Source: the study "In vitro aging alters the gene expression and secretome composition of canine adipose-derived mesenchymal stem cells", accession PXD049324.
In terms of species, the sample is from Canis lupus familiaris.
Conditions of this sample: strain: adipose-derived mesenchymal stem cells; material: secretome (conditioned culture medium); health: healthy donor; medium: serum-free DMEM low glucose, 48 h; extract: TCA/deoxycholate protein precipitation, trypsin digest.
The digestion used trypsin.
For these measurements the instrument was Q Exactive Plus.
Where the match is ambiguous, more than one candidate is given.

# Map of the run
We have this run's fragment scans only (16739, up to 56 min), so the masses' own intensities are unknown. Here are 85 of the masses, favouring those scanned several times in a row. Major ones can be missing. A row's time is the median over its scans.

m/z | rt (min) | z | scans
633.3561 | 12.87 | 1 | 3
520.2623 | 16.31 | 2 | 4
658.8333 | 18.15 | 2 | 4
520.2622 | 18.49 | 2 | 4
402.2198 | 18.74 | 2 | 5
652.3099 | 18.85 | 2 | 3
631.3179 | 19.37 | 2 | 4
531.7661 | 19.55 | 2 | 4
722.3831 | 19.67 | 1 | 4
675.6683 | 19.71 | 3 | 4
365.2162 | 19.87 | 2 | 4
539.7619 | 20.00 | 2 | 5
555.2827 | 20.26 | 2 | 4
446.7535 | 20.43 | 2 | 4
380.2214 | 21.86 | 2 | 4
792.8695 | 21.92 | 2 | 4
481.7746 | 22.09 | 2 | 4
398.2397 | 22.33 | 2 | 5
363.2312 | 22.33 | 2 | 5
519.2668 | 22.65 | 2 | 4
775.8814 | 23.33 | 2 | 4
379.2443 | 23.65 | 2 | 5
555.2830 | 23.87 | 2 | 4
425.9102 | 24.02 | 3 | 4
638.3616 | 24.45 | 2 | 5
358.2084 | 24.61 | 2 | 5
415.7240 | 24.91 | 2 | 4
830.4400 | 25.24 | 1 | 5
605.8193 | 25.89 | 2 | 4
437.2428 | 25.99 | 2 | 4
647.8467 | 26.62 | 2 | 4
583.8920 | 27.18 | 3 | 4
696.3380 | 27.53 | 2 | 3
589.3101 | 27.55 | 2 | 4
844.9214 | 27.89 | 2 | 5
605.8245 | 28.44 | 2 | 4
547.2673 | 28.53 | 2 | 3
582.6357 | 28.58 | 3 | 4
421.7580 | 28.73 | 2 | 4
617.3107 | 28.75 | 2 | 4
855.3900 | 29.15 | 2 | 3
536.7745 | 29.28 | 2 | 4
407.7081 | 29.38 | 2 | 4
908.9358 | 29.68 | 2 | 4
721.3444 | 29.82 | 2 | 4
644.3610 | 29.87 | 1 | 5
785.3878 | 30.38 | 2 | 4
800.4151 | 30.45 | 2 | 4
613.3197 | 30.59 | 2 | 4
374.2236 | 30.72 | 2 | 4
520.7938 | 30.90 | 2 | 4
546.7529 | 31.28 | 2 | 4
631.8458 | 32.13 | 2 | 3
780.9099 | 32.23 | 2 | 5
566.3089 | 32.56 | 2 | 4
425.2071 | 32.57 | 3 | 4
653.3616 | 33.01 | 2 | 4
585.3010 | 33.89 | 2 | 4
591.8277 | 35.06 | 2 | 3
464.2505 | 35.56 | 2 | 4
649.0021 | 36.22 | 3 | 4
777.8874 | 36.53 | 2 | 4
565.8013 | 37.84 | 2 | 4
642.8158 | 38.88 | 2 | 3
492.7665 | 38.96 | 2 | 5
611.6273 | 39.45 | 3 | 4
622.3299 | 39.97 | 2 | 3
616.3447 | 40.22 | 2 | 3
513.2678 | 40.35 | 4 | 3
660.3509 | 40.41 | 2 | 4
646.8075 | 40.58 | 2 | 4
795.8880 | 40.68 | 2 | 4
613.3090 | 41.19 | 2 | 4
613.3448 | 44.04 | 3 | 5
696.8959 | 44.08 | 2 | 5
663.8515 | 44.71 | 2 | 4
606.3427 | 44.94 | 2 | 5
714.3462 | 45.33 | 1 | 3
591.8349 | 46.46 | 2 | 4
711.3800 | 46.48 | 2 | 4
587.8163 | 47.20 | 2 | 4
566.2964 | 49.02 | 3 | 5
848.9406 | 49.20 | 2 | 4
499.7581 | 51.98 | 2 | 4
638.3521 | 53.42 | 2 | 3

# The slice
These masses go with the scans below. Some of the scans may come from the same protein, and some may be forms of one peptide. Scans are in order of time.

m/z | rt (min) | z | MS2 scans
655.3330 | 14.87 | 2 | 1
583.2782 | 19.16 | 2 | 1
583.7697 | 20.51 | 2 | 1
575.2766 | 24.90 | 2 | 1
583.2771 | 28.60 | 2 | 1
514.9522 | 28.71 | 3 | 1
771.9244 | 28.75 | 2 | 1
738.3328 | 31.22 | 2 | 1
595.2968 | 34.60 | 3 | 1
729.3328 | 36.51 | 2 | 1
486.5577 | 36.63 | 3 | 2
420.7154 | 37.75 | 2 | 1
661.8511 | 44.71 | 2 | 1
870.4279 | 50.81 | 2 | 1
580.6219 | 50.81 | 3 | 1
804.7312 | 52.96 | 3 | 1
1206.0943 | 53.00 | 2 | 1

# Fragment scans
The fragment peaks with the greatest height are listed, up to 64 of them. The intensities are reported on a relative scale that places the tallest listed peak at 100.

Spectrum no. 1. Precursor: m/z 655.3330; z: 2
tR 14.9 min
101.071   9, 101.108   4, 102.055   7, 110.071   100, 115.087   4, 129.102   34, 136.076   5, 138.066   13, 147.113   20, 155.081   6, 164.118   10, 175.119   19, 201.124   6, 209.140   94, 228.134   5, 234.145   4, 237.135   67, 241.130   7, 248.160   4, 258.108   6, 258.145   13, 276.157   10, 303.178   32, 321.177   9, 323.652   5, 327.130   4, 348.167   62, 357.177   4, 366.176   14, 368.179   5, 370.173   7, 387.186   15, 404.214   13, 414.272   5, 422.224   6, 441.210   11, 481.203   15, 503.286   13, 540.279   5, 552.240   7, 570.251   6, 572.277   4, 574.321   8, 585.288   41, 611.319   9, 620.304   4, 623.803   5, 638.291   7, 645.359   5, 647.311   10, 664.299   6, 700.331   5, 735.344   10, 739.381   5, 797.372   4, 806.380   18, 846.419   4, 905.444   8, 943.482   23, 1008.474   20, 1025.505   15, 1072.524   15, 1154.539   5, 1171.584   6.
Putative IDs:
#1 HVEPSNAAVQEK isolated at M+1 99%
Fragment annotation: 101.071 (imm Q), 101.108 (imm K), 102.055 (imm E), 110.071 (imm H), 129.102 (y1-H2O), 147.113 (y1), 209.140 (a2), 228.134 (int(VQ)), 237.135 (b2), 258.108 (int(QE)), 258.145 (y2-H2O), 276.157 (y2), 323.652 (b6-H2O²⁺), 348.167 (b3-H2O), 357.177 (int(VQE)), 366.176 (b3), 368.179 (b7²⁺), 370.173 (int(PSNA)), 387.186 (y3-NH3), 404.214 (y3), 441.210 (int(PSNAA)), 503.286 (y4), 540.279 (int(PSNAAV)), 574.321 (y5), 645.359 (y6), 664.299 (b6), 735.344 (b7), 806.380 (b8), 846.419 (y8), 905.444 (b9), 943.482 (y9), 1072.524 (y10), 1171.584 (y11)

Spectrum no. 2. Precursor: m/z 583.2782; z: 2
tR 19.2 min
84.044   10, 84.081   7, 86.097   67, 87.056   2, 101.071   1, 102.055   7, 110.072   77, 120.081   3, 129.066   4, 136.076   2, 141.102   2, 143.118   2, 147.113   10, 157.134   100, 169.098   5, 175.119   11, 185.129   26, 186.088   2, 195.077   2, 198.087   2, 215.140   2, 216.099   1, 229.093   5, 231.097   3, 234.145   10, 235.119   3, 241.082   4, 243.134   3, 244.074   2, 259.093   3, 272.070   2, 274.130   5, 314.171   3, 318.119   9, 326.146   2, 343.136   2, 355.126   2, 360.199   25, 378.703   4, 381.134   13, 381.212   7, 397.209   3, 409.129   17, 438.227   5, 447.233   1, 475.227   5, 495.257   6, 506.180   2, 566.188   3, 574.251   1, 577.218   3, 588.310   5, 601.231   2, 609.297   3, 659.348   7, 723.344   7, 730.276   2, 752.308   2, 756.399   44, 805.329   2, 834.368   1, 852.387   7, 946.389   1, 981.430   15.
Putative IDs:
#1 ALEENNNFSK 50%
#2 AIEENNNFSK 50%
Leucine and isoleucine cannot be told apart here.
Fragment annotation under the best match: 84.044 (imm E-H2O), 84.081 (imm K-NH3), 86.097 (imm L/I), 87.056 (imm N), 102.055 (imm E), 120.081 (imm F), 147.113 (y1), 157.134 (a2), 185.129 (b2), 215.140 (int(LE-CO)), 229.093 (int(NN)), 231.097 (int(EE-CO)), 234.145 (y2), 241.082 (int(EE-H2O)), 243.134 (int(LE)), 259.093 (int(EE)), 314.171 (b3), 343.136 (int(NNN)), 381.212 (y3), 495.257 (y4), 609.297 (y5), 723.344 (y6), 834.368 (y7-H2O), 852.387 (y7), 981.430 (y8)

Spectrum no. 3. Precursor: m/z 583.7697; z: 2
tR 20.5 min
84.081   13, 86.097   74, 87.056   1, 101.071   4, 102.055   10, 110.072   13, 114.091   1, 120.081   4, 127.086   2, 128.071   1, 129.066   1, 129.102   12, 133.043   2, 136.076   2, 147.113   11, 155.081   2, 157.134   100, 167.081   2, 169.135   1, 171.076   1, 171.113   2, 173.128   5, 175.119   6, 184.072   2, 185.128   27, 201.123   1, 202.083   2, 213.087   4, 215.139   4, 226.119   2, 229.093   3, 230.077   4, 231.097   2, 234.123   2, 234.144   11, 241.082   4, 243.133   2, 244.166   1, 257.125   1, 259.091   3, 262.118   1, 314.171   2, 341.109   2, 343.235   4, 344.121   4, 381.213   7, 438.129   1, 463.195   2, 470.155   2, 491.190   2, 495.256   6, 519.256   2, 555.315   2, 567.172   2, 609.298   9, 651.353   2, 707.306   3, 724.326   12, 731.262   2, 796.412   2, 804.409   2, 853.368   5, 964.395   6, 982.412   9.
Putative IDs:
#1 ALEEN[+0.9840]NNFSK 50%
#2 AIEEN[+0.9840]NNFSK 50%
Leucine and isoleucine cannot be told apart here.
Fragment annotation under the best match: 84.081 (imm K-NH3), 86.097 (imm L/I), 87.056 (imm N), 102.055 (imm E), 120.081 (imm F), 129.102 (y1-H2O), 147.113 (y1), 157.134 (a2), 185.128 (b2), 202.083 (int(N[+0.9840]N-CO)), 215.139 (int(LE-CO)), 229.093 (int(NN)), 230.077 (int(N[+0.9840]N)), 231.097 (int(EE-CO)), 234.123 (int(NF-CO)), 234.144 (y2), 241.082 (int(EE-H2O)), 243.133 (int(LE)), 259.091 (int(EE)), 262.118 (int(NF)), 314.171 (b3), 344.121 (int(N[+0.9840]NN)), 381.213 (y3), 463.195 (int(NNFS)), 491.190 (int(N[+0.9840]NNF)), 495.256 (y4), 609.298 (y5), 707.306 (y6-NH3), 724.326 (y6), 853.368 (y7), 964.395 (y8-H2O), 982.412 (y8)

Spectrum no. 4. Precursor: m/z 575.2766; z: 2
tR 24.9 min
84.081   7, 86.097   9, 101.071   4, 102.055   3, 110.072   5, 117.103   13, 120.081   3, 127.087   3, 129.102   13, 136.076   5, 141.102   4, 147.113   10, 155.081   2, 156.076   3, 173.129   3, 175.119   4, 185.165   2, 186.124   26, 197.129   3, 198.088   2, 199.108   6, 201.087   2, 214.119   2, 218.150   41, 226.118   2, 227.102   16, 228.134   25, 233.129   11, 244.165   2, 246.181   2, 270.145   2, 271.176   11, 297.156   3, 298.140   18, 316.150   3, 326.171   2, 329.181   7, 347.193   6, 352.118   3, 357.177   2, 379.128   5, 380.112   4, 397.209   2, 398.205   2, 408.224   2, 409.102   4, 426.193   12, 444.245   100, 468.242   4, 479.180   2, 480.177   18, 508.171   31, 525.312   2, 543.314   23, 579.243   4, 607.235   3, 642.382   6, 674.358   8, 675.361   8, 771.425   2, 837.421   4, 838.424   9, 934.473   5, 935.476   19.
Putative IDs:
#1 VQC[+47.9847]EVVPEAK 90%
Fragment annotation: 84.081 (imm K-NH3), 101.071 (imm Q), 102.055 (imm E), 129.102 (y1-H2O), 147.113 (y1), 197.129 (int(VP)), 199.108 (int(PE-CO)), 201.087 (int(EA)), 218.150 (y2), 227.102 (int(PE)), 228.134 (b2), 298.140 (int(PEA)), 326.171 (int(VPE)), 329.181 (y3-H2O), 347.193 (y3), 379.128 (b3), 380.112 (int(C[+47.9847]EV)), 397.209 (int(VPEA)), 409.102 (int(QC[+47.9847]E)), 444.245 (y4), 479.180 (int(C[+47.9847]EVV)), 480.177 (a4), 508.171 (b4), 543.314 (y5), 579.243 (a5), 607.235 (b5), 642.382 (y6), 771.425 (y7)

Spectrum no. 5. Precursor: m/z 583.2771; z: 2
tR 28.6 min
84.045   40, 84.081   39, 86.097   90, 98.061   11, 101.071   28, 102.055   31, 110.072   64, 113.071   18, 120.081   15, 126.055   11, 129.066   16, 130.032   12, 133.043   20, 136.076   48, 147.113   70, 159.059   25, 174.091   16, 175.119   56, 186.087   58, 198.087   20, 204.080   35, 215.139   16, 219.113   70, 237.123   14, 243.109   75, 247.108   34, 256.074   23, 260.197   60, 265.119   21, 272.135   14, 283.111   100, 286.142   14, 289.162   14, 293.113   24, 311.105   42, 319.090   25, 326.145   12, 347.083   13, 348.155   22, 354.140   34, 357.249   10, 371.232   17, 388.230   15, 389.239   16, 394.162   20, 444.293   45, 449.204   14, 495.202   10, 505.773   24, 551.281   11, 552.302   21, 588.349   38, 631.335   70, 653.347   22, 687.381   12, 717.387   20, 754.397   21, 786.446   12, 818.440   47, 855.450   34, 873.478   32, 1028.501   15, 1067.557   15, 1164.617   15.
Putative IDs:
#1 M[+15.9949]YTTTYELK 99%
Fragment annotation: 84.045 (imm E-H2O), 84.081 (imm K-NH3), 86.097 (imm L/I), 102.055 (imm E), 136.076 (imm Y), 147.113 (y1), 247.108 (b2-CH4SO), 260.197 (y2), 283.111 (a2), 311.105 (b2), 348.155 (b3-CH4SO), 371.232 (y3-H2O), 389.239 (y3), 394.162 (int(TYE)), 449.204 (b4-CH4SO), 552.302 (y4), 653.347 (y5), 754.397 (y6), 855.450 (y7)
Further peaks fit a co-eluting peptide: EGGQLPPGHSVQDGVLR, 3+, precursor 582.64. Ions: 175.119 (y1), 444.293 (y4), 687.381 (y6), 786.446 (y7), 873.478 (y8), 1067.557 (y10), 1164.617 (y11)

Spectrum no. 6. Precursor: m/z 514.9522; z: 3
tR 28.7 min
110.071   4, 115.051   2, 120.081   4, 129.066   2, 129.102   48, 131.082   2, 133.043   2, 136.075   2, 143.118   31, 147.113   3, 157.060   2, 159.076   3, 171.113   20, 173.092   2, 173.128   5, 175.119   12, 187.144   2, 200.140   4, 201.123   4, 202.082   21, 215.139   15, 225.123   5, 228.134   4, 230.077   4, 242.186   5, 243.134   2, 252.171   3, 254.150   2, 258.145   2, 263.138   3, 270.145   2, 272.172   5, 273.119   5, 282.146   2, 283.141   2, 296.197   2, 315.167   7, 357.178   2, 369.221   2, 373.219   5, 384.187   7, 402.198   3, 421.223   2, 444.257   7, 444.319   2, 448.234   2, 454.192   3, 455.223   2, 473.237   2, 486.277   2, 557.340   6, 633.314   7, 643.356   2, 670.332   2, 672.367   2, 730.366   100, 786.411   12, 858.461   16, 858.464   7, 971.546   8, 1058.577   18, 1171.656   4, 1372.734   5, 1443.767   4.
Putative IDs:
#1 VASNLSLKPGQC[+57.0215]LR 99%
Fragment annotation: 131.082 (int(AS-CO)), 133.043 (imm C(cam)), 143.118 (a2), 159.076 (int(AS)), 171.113 (b2), 173.128 (int(LS-CO)), 175.119 (y1), 200.140 (int(NL-CO)), 201.123 (int(LS)), 202.082 (int(SN)), 228.134 (int(NL)), 242.186 (int(LK)), 258.145 (b3), 273.119 (int(ASN)), 283.141 (int(PGQ)), 315.167 (int(SNL)), 357.178 (y6-NH3²⁺), 402.198 (int(SNLS)), 421.223 (y7-NH3²⁺), 448.234 (y3), 486.277 (y8²⁺), 633.314 (y5), 643.356 (y11²⁺), 730.366 (y6), 858.461 (y7), 971.546 (y8), 1058.577 (y9), 1171.656 (y10), 1372.734 (y12), 1443.767 (y13)

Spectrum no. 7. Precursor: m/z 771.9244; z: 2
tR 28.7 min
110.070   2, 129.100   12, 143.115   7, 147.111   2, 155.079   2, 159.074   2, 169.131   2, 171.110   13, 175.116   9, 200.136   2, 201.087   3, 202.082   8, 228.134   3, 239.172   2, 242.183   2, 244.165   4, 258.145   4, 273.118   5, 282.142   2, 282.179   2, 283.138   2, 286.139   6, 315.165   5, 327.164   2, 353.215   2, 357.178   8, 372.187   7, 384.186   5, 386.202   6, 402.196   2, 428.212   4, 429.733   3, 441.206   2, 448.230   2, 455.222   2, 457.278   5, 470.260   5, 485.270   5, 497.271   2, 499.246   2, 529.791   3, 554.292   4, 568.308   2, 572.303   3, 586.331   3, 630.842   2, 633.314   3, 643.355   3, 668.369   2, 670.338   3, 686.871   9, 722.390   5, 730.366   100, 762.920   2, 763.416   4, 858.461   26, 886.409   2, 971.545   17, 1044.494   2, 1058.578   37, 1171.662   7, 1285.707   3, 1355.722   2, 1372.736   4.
The same neutral mass as scan 6, at another charge and at about the same time. Recurring here: that scan's y5, y6, y7, y8, y9, y10, y11²⁺ and y12.
Putative IDs:
#1 VASNLSLKPGQC[+57.0215]LR 99%
Fragment annotation: 143.115 (a2), 171.110 (b2), 175.116 (y1), 202.082 (int(SN)), 228.134 (int(NL)), 258.145 (b3), 273.118 (int(ASN)), 283.138 (int(PGQ)), 315.165 (int(SNL)), 372.187 (b4), 386.202 (int(ASNL)), 402.196 (int(SNLS)), 429.733 (y7²⁺), 448.230 (y3), 457.278 (a5), 485.270 (b5), 529.791 (y9²⁺), 554.292 (b6-H2O), 572.303 (b6), 586.331 (y10²⁺), 633.314 (y5), 643.355 (y11²⁺), 686.871 (y12²⁺), 722.390 (y13²⁺), 730.366 (y6), 762.920 (p-H2O²⁺), 763.416 (p-NH3²⁺), 858.461 (y7), 971.545 (y8), 1058.578 (y9), 1171.662 (y10), 1285.707 (y11), 1372.736 (y12)

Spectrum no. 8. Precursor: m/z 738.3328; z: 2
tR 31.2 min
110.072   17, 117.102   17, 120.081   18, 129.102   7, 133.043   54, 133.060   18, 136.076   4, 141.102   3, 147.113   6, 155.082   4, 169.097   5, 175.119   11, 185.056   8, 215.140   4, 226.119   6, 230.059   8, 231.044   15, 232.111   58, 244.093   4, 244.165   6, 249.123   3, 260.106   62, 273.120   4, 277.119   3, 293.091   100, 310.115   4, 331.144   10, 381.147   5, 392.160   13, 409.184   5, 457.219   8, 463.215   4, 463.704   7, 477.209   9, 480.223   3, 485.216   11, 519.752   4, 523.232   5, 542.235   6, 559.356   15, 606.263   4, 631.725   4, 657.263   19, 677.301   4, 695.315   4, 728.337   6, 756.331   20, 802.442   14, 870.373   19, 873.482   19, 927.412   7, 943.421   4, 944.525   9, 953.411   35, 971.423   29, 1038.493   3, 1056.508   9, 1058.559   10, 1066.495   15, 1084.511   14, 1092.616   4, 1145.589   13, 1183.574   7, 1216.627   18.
Putative IDs:
#1 FEAHGDVNTIVC[+57.0215]N 99%
Fragment annotation: 110.072 (imm H), 120.081 (imm F), 133.043 (imm C(cam)), 133.060 (y1), 215.140 (int(TI)), 232.111 (int(VC[+57.0215]-CO)), 249.123 (a2), 260.106 (int(VC[+57.0215])), 277.119 (b2), 293.091 (y2), 310.115 (int(HGD)), 392.160 (y3), 409.184 (int(HGDV)), 457.219 (a4), 477.209 (b9-H2O²⁺), 485.216 (b4), 542.235 (b5), 657.263 (b6), 728.337 (a7), 756.331 (b7), 870.373 (b8), 943.421 (a9), 953.411 (b9-H2O), 971.423 (b9), 1056.508 (a10), 1066.495 (b10-H2O), 1084.511 (b10), 1183.574 (b11)

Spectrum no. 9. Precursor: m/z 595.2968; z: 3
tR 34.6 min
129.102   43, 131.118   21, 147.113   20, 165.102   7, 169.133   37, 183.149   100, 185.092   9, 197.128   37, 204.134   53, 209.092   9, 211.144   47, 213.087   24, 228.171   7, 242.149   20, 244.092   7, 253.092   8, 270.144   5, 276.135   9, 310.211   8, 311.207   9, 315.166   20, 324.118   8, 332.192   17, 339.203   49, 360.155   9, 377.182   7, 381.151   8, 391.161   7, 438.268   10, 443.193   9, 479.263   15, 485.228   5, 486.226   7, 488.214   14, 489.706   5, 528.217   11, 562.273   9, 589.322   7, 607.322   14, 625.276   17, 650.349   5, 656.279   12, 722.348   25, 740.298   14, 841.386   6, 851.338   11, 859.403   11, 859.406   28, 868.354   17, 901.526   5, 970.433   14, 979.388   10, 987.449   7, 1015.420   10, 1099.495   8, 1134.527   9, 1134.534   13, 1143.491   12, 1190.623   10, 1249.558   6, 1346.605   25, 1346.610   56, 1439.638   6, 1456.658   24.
Putative IDs:
#1 VPLQPDFQHDQFQGK 99%
Fragment annotation: 129.102 (y1-H2O), 147.113 (y1), 169.133 (a2), 183.149 (int(PL-CO)), 185.092 (int(PD-CO)), 197.128 (b2), 204.134 (y2), 211.144 (int(PL)), 213.087 (int(PD)), 242.149 (int(LQ)), 244.092 (int(DQ)), 253.092 (int(HD)), 276.135 (int(FQ)), 310.211 (b3), 315.166 (y3-NH3), 332.192 (y3), 339.203 (int(PLQ)), 360.155 (int(PDF)), 381.151 (int(QHD)), 391.161 (int(DFQ)), 438.268 (b4), 479.263 (y4), 485.228 (y8-H2O²⁺), 488.214 (int(QPDF)), 528.217 (int(DFQH)), 562.273 (y14³⁺), 607.322 (y5), 625.276 (y10²⁺), 650.349 (b6), 722.348 (y6), 740.298 (int(PDFQHD)), 841.386 (y7-H2O), 859.406 (y7), 970.433 (y8-NH3), 987.449 (y8), 1134.534 (y9), 1249.558 (y10), 1346.610 (y11), 1456.658 (y12-H2O)

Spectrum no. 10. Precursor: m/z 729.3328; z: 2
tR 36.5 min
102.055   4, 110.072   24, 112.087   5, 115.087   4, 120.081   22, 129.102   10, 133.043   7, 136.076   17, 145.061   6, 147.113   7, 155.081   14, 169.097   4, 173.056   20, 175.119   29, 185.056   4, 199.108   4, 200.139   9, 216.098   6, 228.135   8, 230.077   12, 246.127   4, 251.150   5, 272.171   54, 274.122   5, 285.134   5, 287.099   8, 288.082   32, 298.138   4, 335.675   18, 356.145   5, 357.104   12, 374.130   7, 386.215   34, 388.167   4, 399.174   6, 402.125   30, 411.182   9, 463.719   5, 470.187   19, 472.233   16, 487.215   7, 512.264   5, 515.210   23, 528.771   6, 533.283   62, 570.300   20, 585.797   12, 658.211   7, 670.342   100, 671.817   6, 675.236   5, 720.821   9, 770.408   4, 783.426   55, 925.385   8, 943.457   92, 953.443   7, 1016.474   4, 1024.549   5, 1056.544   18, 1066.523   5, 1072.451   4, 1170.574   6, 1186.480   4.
Putative IDs:
#1 DGDNLC[+57.0215]LHFNPR 99%
Fragment annotation: 110.072 (imm H), 112.087 (imm R-NH3), 120.081 (imm F), 133.043 (imm C(cam)), 145.061 (a2), 173.056 (b2), 175.119 (y1), 200.139 (int(NL-CO)), 228.135 (int(NL)), 230.077 (int(DN)), 246.127 (int(LC[+57.0215]-CO)), 251.150 (int(LH)), 272.171 (y2), 274.122 (int(LC[+57.0215])), 285.134 (int(HF)), 287.099 (int(GDN)), 288.082 (b3), 374.130 (a4), 386.215 (y3), 388.167 (int(NLC[+57.0215])), 399.174 (int(HFN)), 402.125 (b4), 411.182 (int(C[+57.0215]LH)), 463.719 (y7-NH3²⁺), 472.233 (y7²⁺), 487.215 (a5), 512.264 (int(LHFN)), 515.210 (b5), 528.771 (y8²⁺), 533.283 (y4), 585.797 (y9²⁺), 658.211 (b6-NH3), 670.342 (y5), 671.817 (y11²⁺), 675.236 (b6), 720.821 (p-NH3²⁺), 783.426 (y6), 925.385 (b8), 943.457 (y7), 1056.544 (y8), 1072.451 (b9), 1170.574 (y9)

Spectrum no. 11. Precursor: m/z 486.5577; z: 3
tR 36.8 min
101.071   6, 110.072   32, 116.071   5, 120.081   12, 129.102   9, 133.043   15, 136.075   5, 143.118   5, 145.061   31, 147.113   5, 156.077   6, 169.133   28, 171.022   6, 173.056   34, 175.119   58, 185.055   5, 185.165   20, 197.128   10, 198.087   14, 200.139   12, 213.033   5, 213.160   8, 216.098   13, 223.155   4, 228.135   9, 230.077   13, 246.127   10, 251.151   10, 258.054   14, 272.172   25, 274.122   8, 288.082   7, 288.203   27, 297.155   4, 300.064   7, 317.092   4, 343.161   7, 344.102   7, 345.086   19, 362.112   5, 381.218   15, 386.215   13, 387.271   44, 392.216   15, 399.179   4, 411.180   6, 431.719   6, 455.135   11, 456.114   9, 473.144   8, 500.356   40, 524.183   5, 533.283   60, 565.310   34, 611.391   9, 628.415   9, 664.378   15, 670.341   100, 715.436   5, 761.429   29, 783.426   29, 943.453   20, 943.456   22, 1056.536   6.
Same neutral mass as scan 10, at another charge and at about the same time. The peaks in common include scan 10's y1, y2, y3, y4, y5, y6, y7 and y8.
Putative IDs:
#1 DGDNLC[+57.0215]LHFNPR 99%
Fragment annotation: 110.072 (imm H), 120.081 (imm F), 133.043 (imm C(cam)), 145.061 (a2), 173.056 (b2), 175.119 (y1), 200.139 (int(NL-CO)), 223.155 (int(LH-CO)), 228.135 (int(NL)), 230.077 (int(DN)), 246.127 (int(LC[+57.0215]-CO)), 251.151 (int(LH)), 272.172 (y2), 274.122 (int(LC[+57.0215])), 288.082 (b3), 343.161 (int(DNL)), 386.215 (y3), 392.216 (y6²⁺), 399.179 (int(HFN)), 411.180 (int(C[+57.0215]LH)), 533.283 (y4), 670.341 (y5), 783.426 (y6), 943.456 (y7), 1056.536 (y8)

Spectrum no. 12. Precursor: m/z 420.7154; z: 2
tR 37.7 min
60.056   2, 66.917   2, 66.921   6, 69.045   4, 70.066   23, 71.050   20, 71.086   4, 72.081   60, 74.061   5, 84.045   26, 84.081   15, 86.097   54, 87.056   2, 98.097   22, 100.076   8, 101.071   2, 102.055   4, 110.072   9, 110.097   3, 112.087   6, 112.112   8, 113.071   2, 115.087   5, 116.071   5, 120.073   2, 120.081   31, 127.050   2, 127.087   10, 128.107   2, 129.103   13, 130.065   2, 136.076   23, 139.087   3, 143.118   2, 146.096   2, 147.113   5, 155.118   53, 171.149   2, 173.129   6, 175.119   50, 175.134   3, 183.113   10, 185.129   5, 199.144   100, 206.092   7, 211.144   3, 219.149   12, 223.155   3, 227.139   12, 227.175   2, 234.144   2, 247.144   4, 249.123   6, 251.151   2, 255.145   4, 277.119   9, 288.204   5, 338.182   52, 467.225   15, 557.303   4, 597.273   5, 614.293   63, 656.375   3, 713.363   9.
Putative IDs: none found

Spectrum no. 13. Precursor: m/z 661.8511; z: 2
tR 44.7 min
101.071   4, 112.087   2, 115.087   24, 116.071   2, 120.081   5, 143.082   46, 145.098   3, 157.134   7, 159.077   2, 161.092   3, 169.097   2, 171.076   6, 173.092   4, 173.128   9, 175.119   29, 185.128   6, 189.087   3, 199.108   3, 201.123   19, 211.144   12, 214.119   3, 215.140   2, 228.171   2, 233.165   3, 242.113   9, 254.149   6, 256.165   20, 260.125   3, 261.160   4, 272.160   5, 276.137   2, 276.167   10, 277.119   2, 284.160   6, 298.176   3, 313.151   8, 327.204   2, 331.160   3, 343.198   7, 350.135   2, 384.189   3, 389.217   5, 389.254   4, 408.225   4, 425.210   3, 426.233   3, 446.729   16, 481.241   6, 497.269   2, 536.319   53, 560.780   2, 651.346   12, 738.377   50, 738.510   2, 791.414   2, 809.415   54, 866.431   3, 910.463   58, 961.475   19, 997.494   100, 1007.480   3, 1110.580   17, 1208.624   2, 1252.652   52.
Putative IDs: unknown

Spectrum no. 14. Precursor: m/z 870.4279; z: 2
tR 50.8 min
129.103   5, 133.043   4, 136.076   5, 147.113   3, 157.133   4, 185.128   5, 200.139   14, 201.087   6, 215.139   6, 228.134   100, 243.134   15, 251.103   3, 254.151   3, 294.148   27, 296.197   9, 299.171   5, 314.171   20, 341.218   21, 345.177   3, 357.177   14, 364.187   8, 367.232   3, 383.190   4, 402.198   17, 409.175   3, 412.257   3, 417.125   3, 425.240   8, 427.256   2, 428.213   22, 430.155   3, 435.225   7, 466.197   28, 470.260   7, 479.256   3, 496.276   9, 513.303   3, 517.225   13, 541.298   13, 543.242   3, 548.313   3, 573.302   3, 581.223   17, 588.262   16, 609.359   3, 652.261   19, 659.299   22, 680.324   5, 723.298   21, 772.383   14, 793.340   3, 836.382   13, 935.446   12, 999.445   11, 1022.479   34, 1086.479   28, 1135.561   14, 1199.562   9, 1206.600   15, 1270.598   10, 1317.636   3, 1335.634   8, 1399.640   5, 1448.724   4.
Putative IDs:
#1 LNLEAISYLAADGDM[+15.9949]K 99%
Fragment annotation: 129.103 (y1-H2O), 136.076 (imm Y), 147.113 (y1), 157.133 (int(AI-CO)), 185.128 (int(AI)), 200.139 (a2), 201.087 (int(EA)), 215.139 (int(LE-CO)), 228.134 (b2), 243.134 (int(LE)), 251.103 (int(SY)), 294.148 (y2), 314.171 (int(LEA)), 341.218 (b3), 345.177 (y3-CH4SO), 357.177 (int(NLE)), 364.187 (int(ISY)), 402.198 (y4-CH4SO), 409.175 (y3), 427.256 (int(LEAI)), 428.213 (int(NLEA)), 435.225 (int(AISY)), 466.197 (y4), 470.260 (b4), 513.303 (a5), 517.225 (y5-CH4SO), 541.298 (b5), 581.223 (y5), 588.262 (y6-CH4SO), 652.261 (y6), 659.299 (y7-CH4SO), 723.298 (y7), 772.383 (y8-CH4SO), 836.382 (y8), 935.446 (y9-CH4SO), 999.445 (y9), 1022.479 (y10-CH4SO), 1086.479 (y10), 1135.561 (y11-CH4SO), 1199.562 (y11), 1206.600 (y12-CH4SO), 1270.598 (y12), 1335.634 (y13-CH4SO), 1399.640 (y13), 1448.724 (y14-CH4SO)

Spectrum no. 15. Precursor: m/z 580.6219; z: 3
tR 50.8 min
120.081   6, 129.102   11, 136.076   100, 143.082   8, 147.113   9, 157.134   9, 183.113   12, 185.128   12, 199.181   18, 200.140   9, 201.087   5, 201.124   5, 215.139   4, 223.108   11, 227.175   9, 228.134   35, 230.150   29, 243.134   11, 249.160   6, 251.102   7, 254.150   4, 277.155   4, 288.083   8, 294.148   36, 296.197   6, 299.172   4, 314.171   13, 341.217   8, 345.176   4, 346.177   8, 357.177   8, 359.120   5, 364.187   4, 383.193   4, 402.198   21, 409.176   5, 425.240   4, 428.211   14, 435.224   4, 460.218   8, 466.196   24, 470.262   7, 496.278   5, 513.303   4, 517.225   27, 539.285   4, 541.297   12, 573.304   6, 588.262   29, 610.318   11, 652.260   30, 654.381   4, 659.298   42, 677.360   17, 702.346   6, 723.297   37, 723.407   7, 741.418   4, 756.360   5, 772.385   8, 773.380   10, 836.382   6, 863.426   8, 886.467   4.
Same neutral mass as scan 14, at another charge and at about the same time. Recurring here: that scan's b5, y1, y2, y3, y4, y6, y7 and y8.
Putative IDs:
#1 LNLEAISYLAADGDM[+15.9949]K 99%
Fragment annotation: 129.102 (y1-H2O), 136.076 (imm Y), 143.082 (int(AA)), 147.113 (y1), 157.134 (int(AI-CO)), 183.113 (int(IS-H2O)), 185.128 (int(AI)), 200.140 (a2), 201.087 (int(EA)), 201.124 (int(IS)), 215.139 (int(LE-CO)), 223.108 (int(SY-CO)), 228.134 (b2), 230.150 (y2-CH4SO), 243.134 (int(LE)), 249.160 (int(YL-CO)), 251.102 (int(SY)), 277.155 (int(YL)), 288.083 (int(DGD)), 294.148 (y2), 314.171 (int(LEA)), 341.217 (b3), 345.176 (y3-CH4SO), 346.177 (int(ISY-H2O)), 357.177 (int(NLE)), 359.120 (int(ADGD)), 364.187 (int(ISY)), 402.198 (y4-CH4SO), 409.176 (y3), 428.211 (int(NLEA)), 435.224 (int(AISY)), 466.196 (y4), 470.262 (b4), 513.303 (a5), 517.225 (y5-CH4SO), 541.297 (b5), 588.262 (y6-CH4SO), 652.260 (y6), 654.381 (b6), 659.298 (y7-CH4SO), 723.297 (y7), 723.407 (b7-H2O), 741.418 (b7), 772.385 (y8-CH4SO), 836.382 (y8), 886.467 (b8-H2O)

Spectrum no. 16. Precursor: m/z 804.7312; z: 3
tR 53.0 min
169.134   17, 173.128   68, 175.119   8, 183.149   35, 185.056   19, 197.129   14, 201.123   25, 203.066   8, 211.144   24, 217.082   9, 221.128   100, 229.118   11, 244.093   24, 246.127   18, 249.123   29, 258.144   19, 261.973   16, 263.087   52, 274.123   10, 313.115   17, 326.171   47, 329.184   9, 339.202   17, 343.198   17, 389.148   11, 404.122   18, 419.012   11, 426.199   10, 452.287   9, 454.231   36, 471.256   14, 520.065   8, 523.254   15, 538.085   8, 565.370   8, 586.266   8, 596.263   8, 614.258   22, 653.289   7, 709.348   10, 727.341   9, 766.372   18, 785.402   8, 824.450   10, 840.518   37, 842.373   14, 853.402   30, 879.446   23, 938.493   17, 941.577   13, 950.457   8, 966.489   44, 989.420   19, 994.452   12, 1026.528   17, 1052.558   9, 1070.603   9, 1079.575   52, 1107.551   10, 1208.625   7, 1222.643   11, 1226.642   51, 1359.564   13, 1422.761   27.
Putative IDs:
#1 SIGLTEDHIIFPVPIDQC[+57.0215]IDE isolated at M+1 90%
Fragment annotation: 173.128 (a2), 201.123 (b2), 258.144 (b3), 263.087 (y2), 326.171 (int(PID)), 389.148 (int(C[+57.0215]ID)), 404.122 (int(DQC[+57.0215])), 454.231 (int(PIDQ)), 614.258 (int(PIDQC[+57.0215])), 727.341 (int(PIDQC[+57.0215]I)), 853.402 (b8), 938.493 (b17²⁺), 966.489 (b9), 989.420 (y8), 1079.575 (b10), 1208.625 (b11-H2O), 1226.642 (b11), 1422.761 (b13)

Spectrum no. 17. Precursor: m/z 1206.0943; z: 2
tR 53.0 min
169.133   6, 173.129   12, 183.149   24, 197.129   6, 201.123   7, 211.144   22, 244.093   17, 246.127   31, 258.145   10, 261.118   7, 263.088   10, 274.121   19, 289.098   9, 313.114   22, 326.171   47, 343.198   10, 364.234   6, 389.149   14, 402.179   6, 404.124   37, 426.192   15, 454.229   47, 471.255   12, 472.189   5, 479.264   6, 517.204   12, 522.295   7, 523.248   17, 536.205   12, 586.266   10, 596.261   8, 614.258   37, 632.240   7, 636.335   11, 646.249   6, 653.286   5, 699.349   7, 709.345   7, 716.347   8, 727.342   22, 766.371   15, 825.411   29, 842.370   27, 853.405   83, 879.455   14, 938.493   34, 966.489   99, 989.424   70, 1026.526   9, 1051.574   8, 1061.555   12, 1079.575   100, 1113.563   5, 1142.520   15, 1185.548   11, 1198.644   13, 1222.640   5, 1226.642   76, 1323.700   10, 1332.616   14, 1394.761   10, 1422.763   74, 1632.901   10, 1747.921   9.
Putative IDs:
#1 SIGLTEDHIIFPVPIDQC[+57.0215]IDE 99%
Fragment annotation: 169.133 (int(PV-CO)), 173.129 (a2), 183.149 (int(PI-CO)), 197.129 (int(PV)), 201.123 (b2), 211.144 (int(PI)), 244.093 (int(DQ)), 246.127 (int(C[+57.0215]I-CO)), 258.145 (b3), 263.088 (y2), 274.121 (int(C[+57.0215]I)), 289.098 (int(QC[+57.0215])), 326.171 (int(PID)), 364.234 (int(HII)), 389.149 (int(C[+57.0215]ID)), 402.179 (int(QC[+57.0215]I)), 404.124 (int(DQC[+57.0215])), 454.229 (int(PIDQ)), 479.264 (int(DHII)), 517.204 (int(IDQC[+57.0215])), 522.295 (int(PVPID)), 536.205 (y4), 614.258 (int(PIDQC[+57.0215])), 646.249 (y5-H2O), 716.347 (b7), 727.342 (int(PIDQC[+57.0215]I)), 825.411 (a8), 853.405 (b8), 938.493 (b17²⁺), 966.489 (b9), 989.424 (y8), 1051.574 (a10), 1061.555 (b10-H2O), 1079.575 (b10), 1185.548 (y10), 1198.644 (a11), 1226.642 (b11), 1323.700 (b12), 1332.616 (y11), 1394.761 (a13), 1422.763 (b13), 1632.901 (b15), 1747.921 (b16)

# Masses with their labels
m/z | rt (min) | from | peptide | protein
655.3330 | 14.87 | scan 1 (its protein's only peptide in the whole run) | HVEPSNAAVQEK isolated at M+1 | HAGH (rests on one peptide)
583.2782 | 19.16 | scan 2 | ALEENNNFSK (I or L uncertain) | a variant or close relative of Stathmin (A0A8C0Q770)
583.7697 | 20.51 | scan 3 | ALEEN[+0.9840]NNFSK (I or L uncertain) | a variant or close relative of Stathmin (A0A8C0Q770)
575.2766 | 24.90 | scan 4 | VQC[+47.9847]EVVPEAK | LGALS1
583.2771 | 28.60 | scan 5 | M[+15.9949]YTTTYELK | LCN2
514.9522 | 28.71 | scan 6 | VASNLSLKPGQC[+57.0215]LR | LGALS1
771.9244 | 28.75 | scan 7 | VASNLSLKPGQC[+57.0215]LR | LGALS1
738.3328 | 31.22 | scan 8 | FEAHGDVNTIVC[+57.0215]N | LGALS1
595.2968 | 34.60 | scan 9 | VPLQPDFQHDQFQGK | LCN2
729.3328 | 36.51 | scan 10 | DGDNLC[+57.0215]LHFNPR | LGALS1
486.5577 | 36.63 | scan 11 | DGDNLC[+57.0215]LHFNPR | LGALS1
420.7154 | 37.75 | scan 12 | no label | -
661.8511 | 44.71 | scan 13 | no label | -
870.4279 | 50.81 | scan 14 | LNLEAISYLAADGDM[+15.9949]K | LGALS1
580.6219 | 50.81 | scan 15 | LNLEAISYLAADGDM[+15.9949]K | LGALS1
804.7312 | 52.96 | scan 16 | SIGLTEDHIIFPVPIDQC[+57.0215]IDE isolated at M+1 | LCN2
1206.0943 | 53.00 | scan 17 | SIGLTEDHIIFPVPIDQC[+57.0215]IDE | LCN2

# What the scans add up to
- Scans 4, 6, 7, 8, 10, 11, 14 and 15: 5 peptides of Galectin (LGALS1, A0A8P0SV03). These scans cover residues 67-90, 99-123 and 174-189 of its 196 residues.
- Scans 5, 9, 16 and 17: 3 peptides of Lipocalin 2 (LCN2, A0A8C0SRA0). These scans cover residues 36-50, 71-79 and 178-198 of its 198 residues.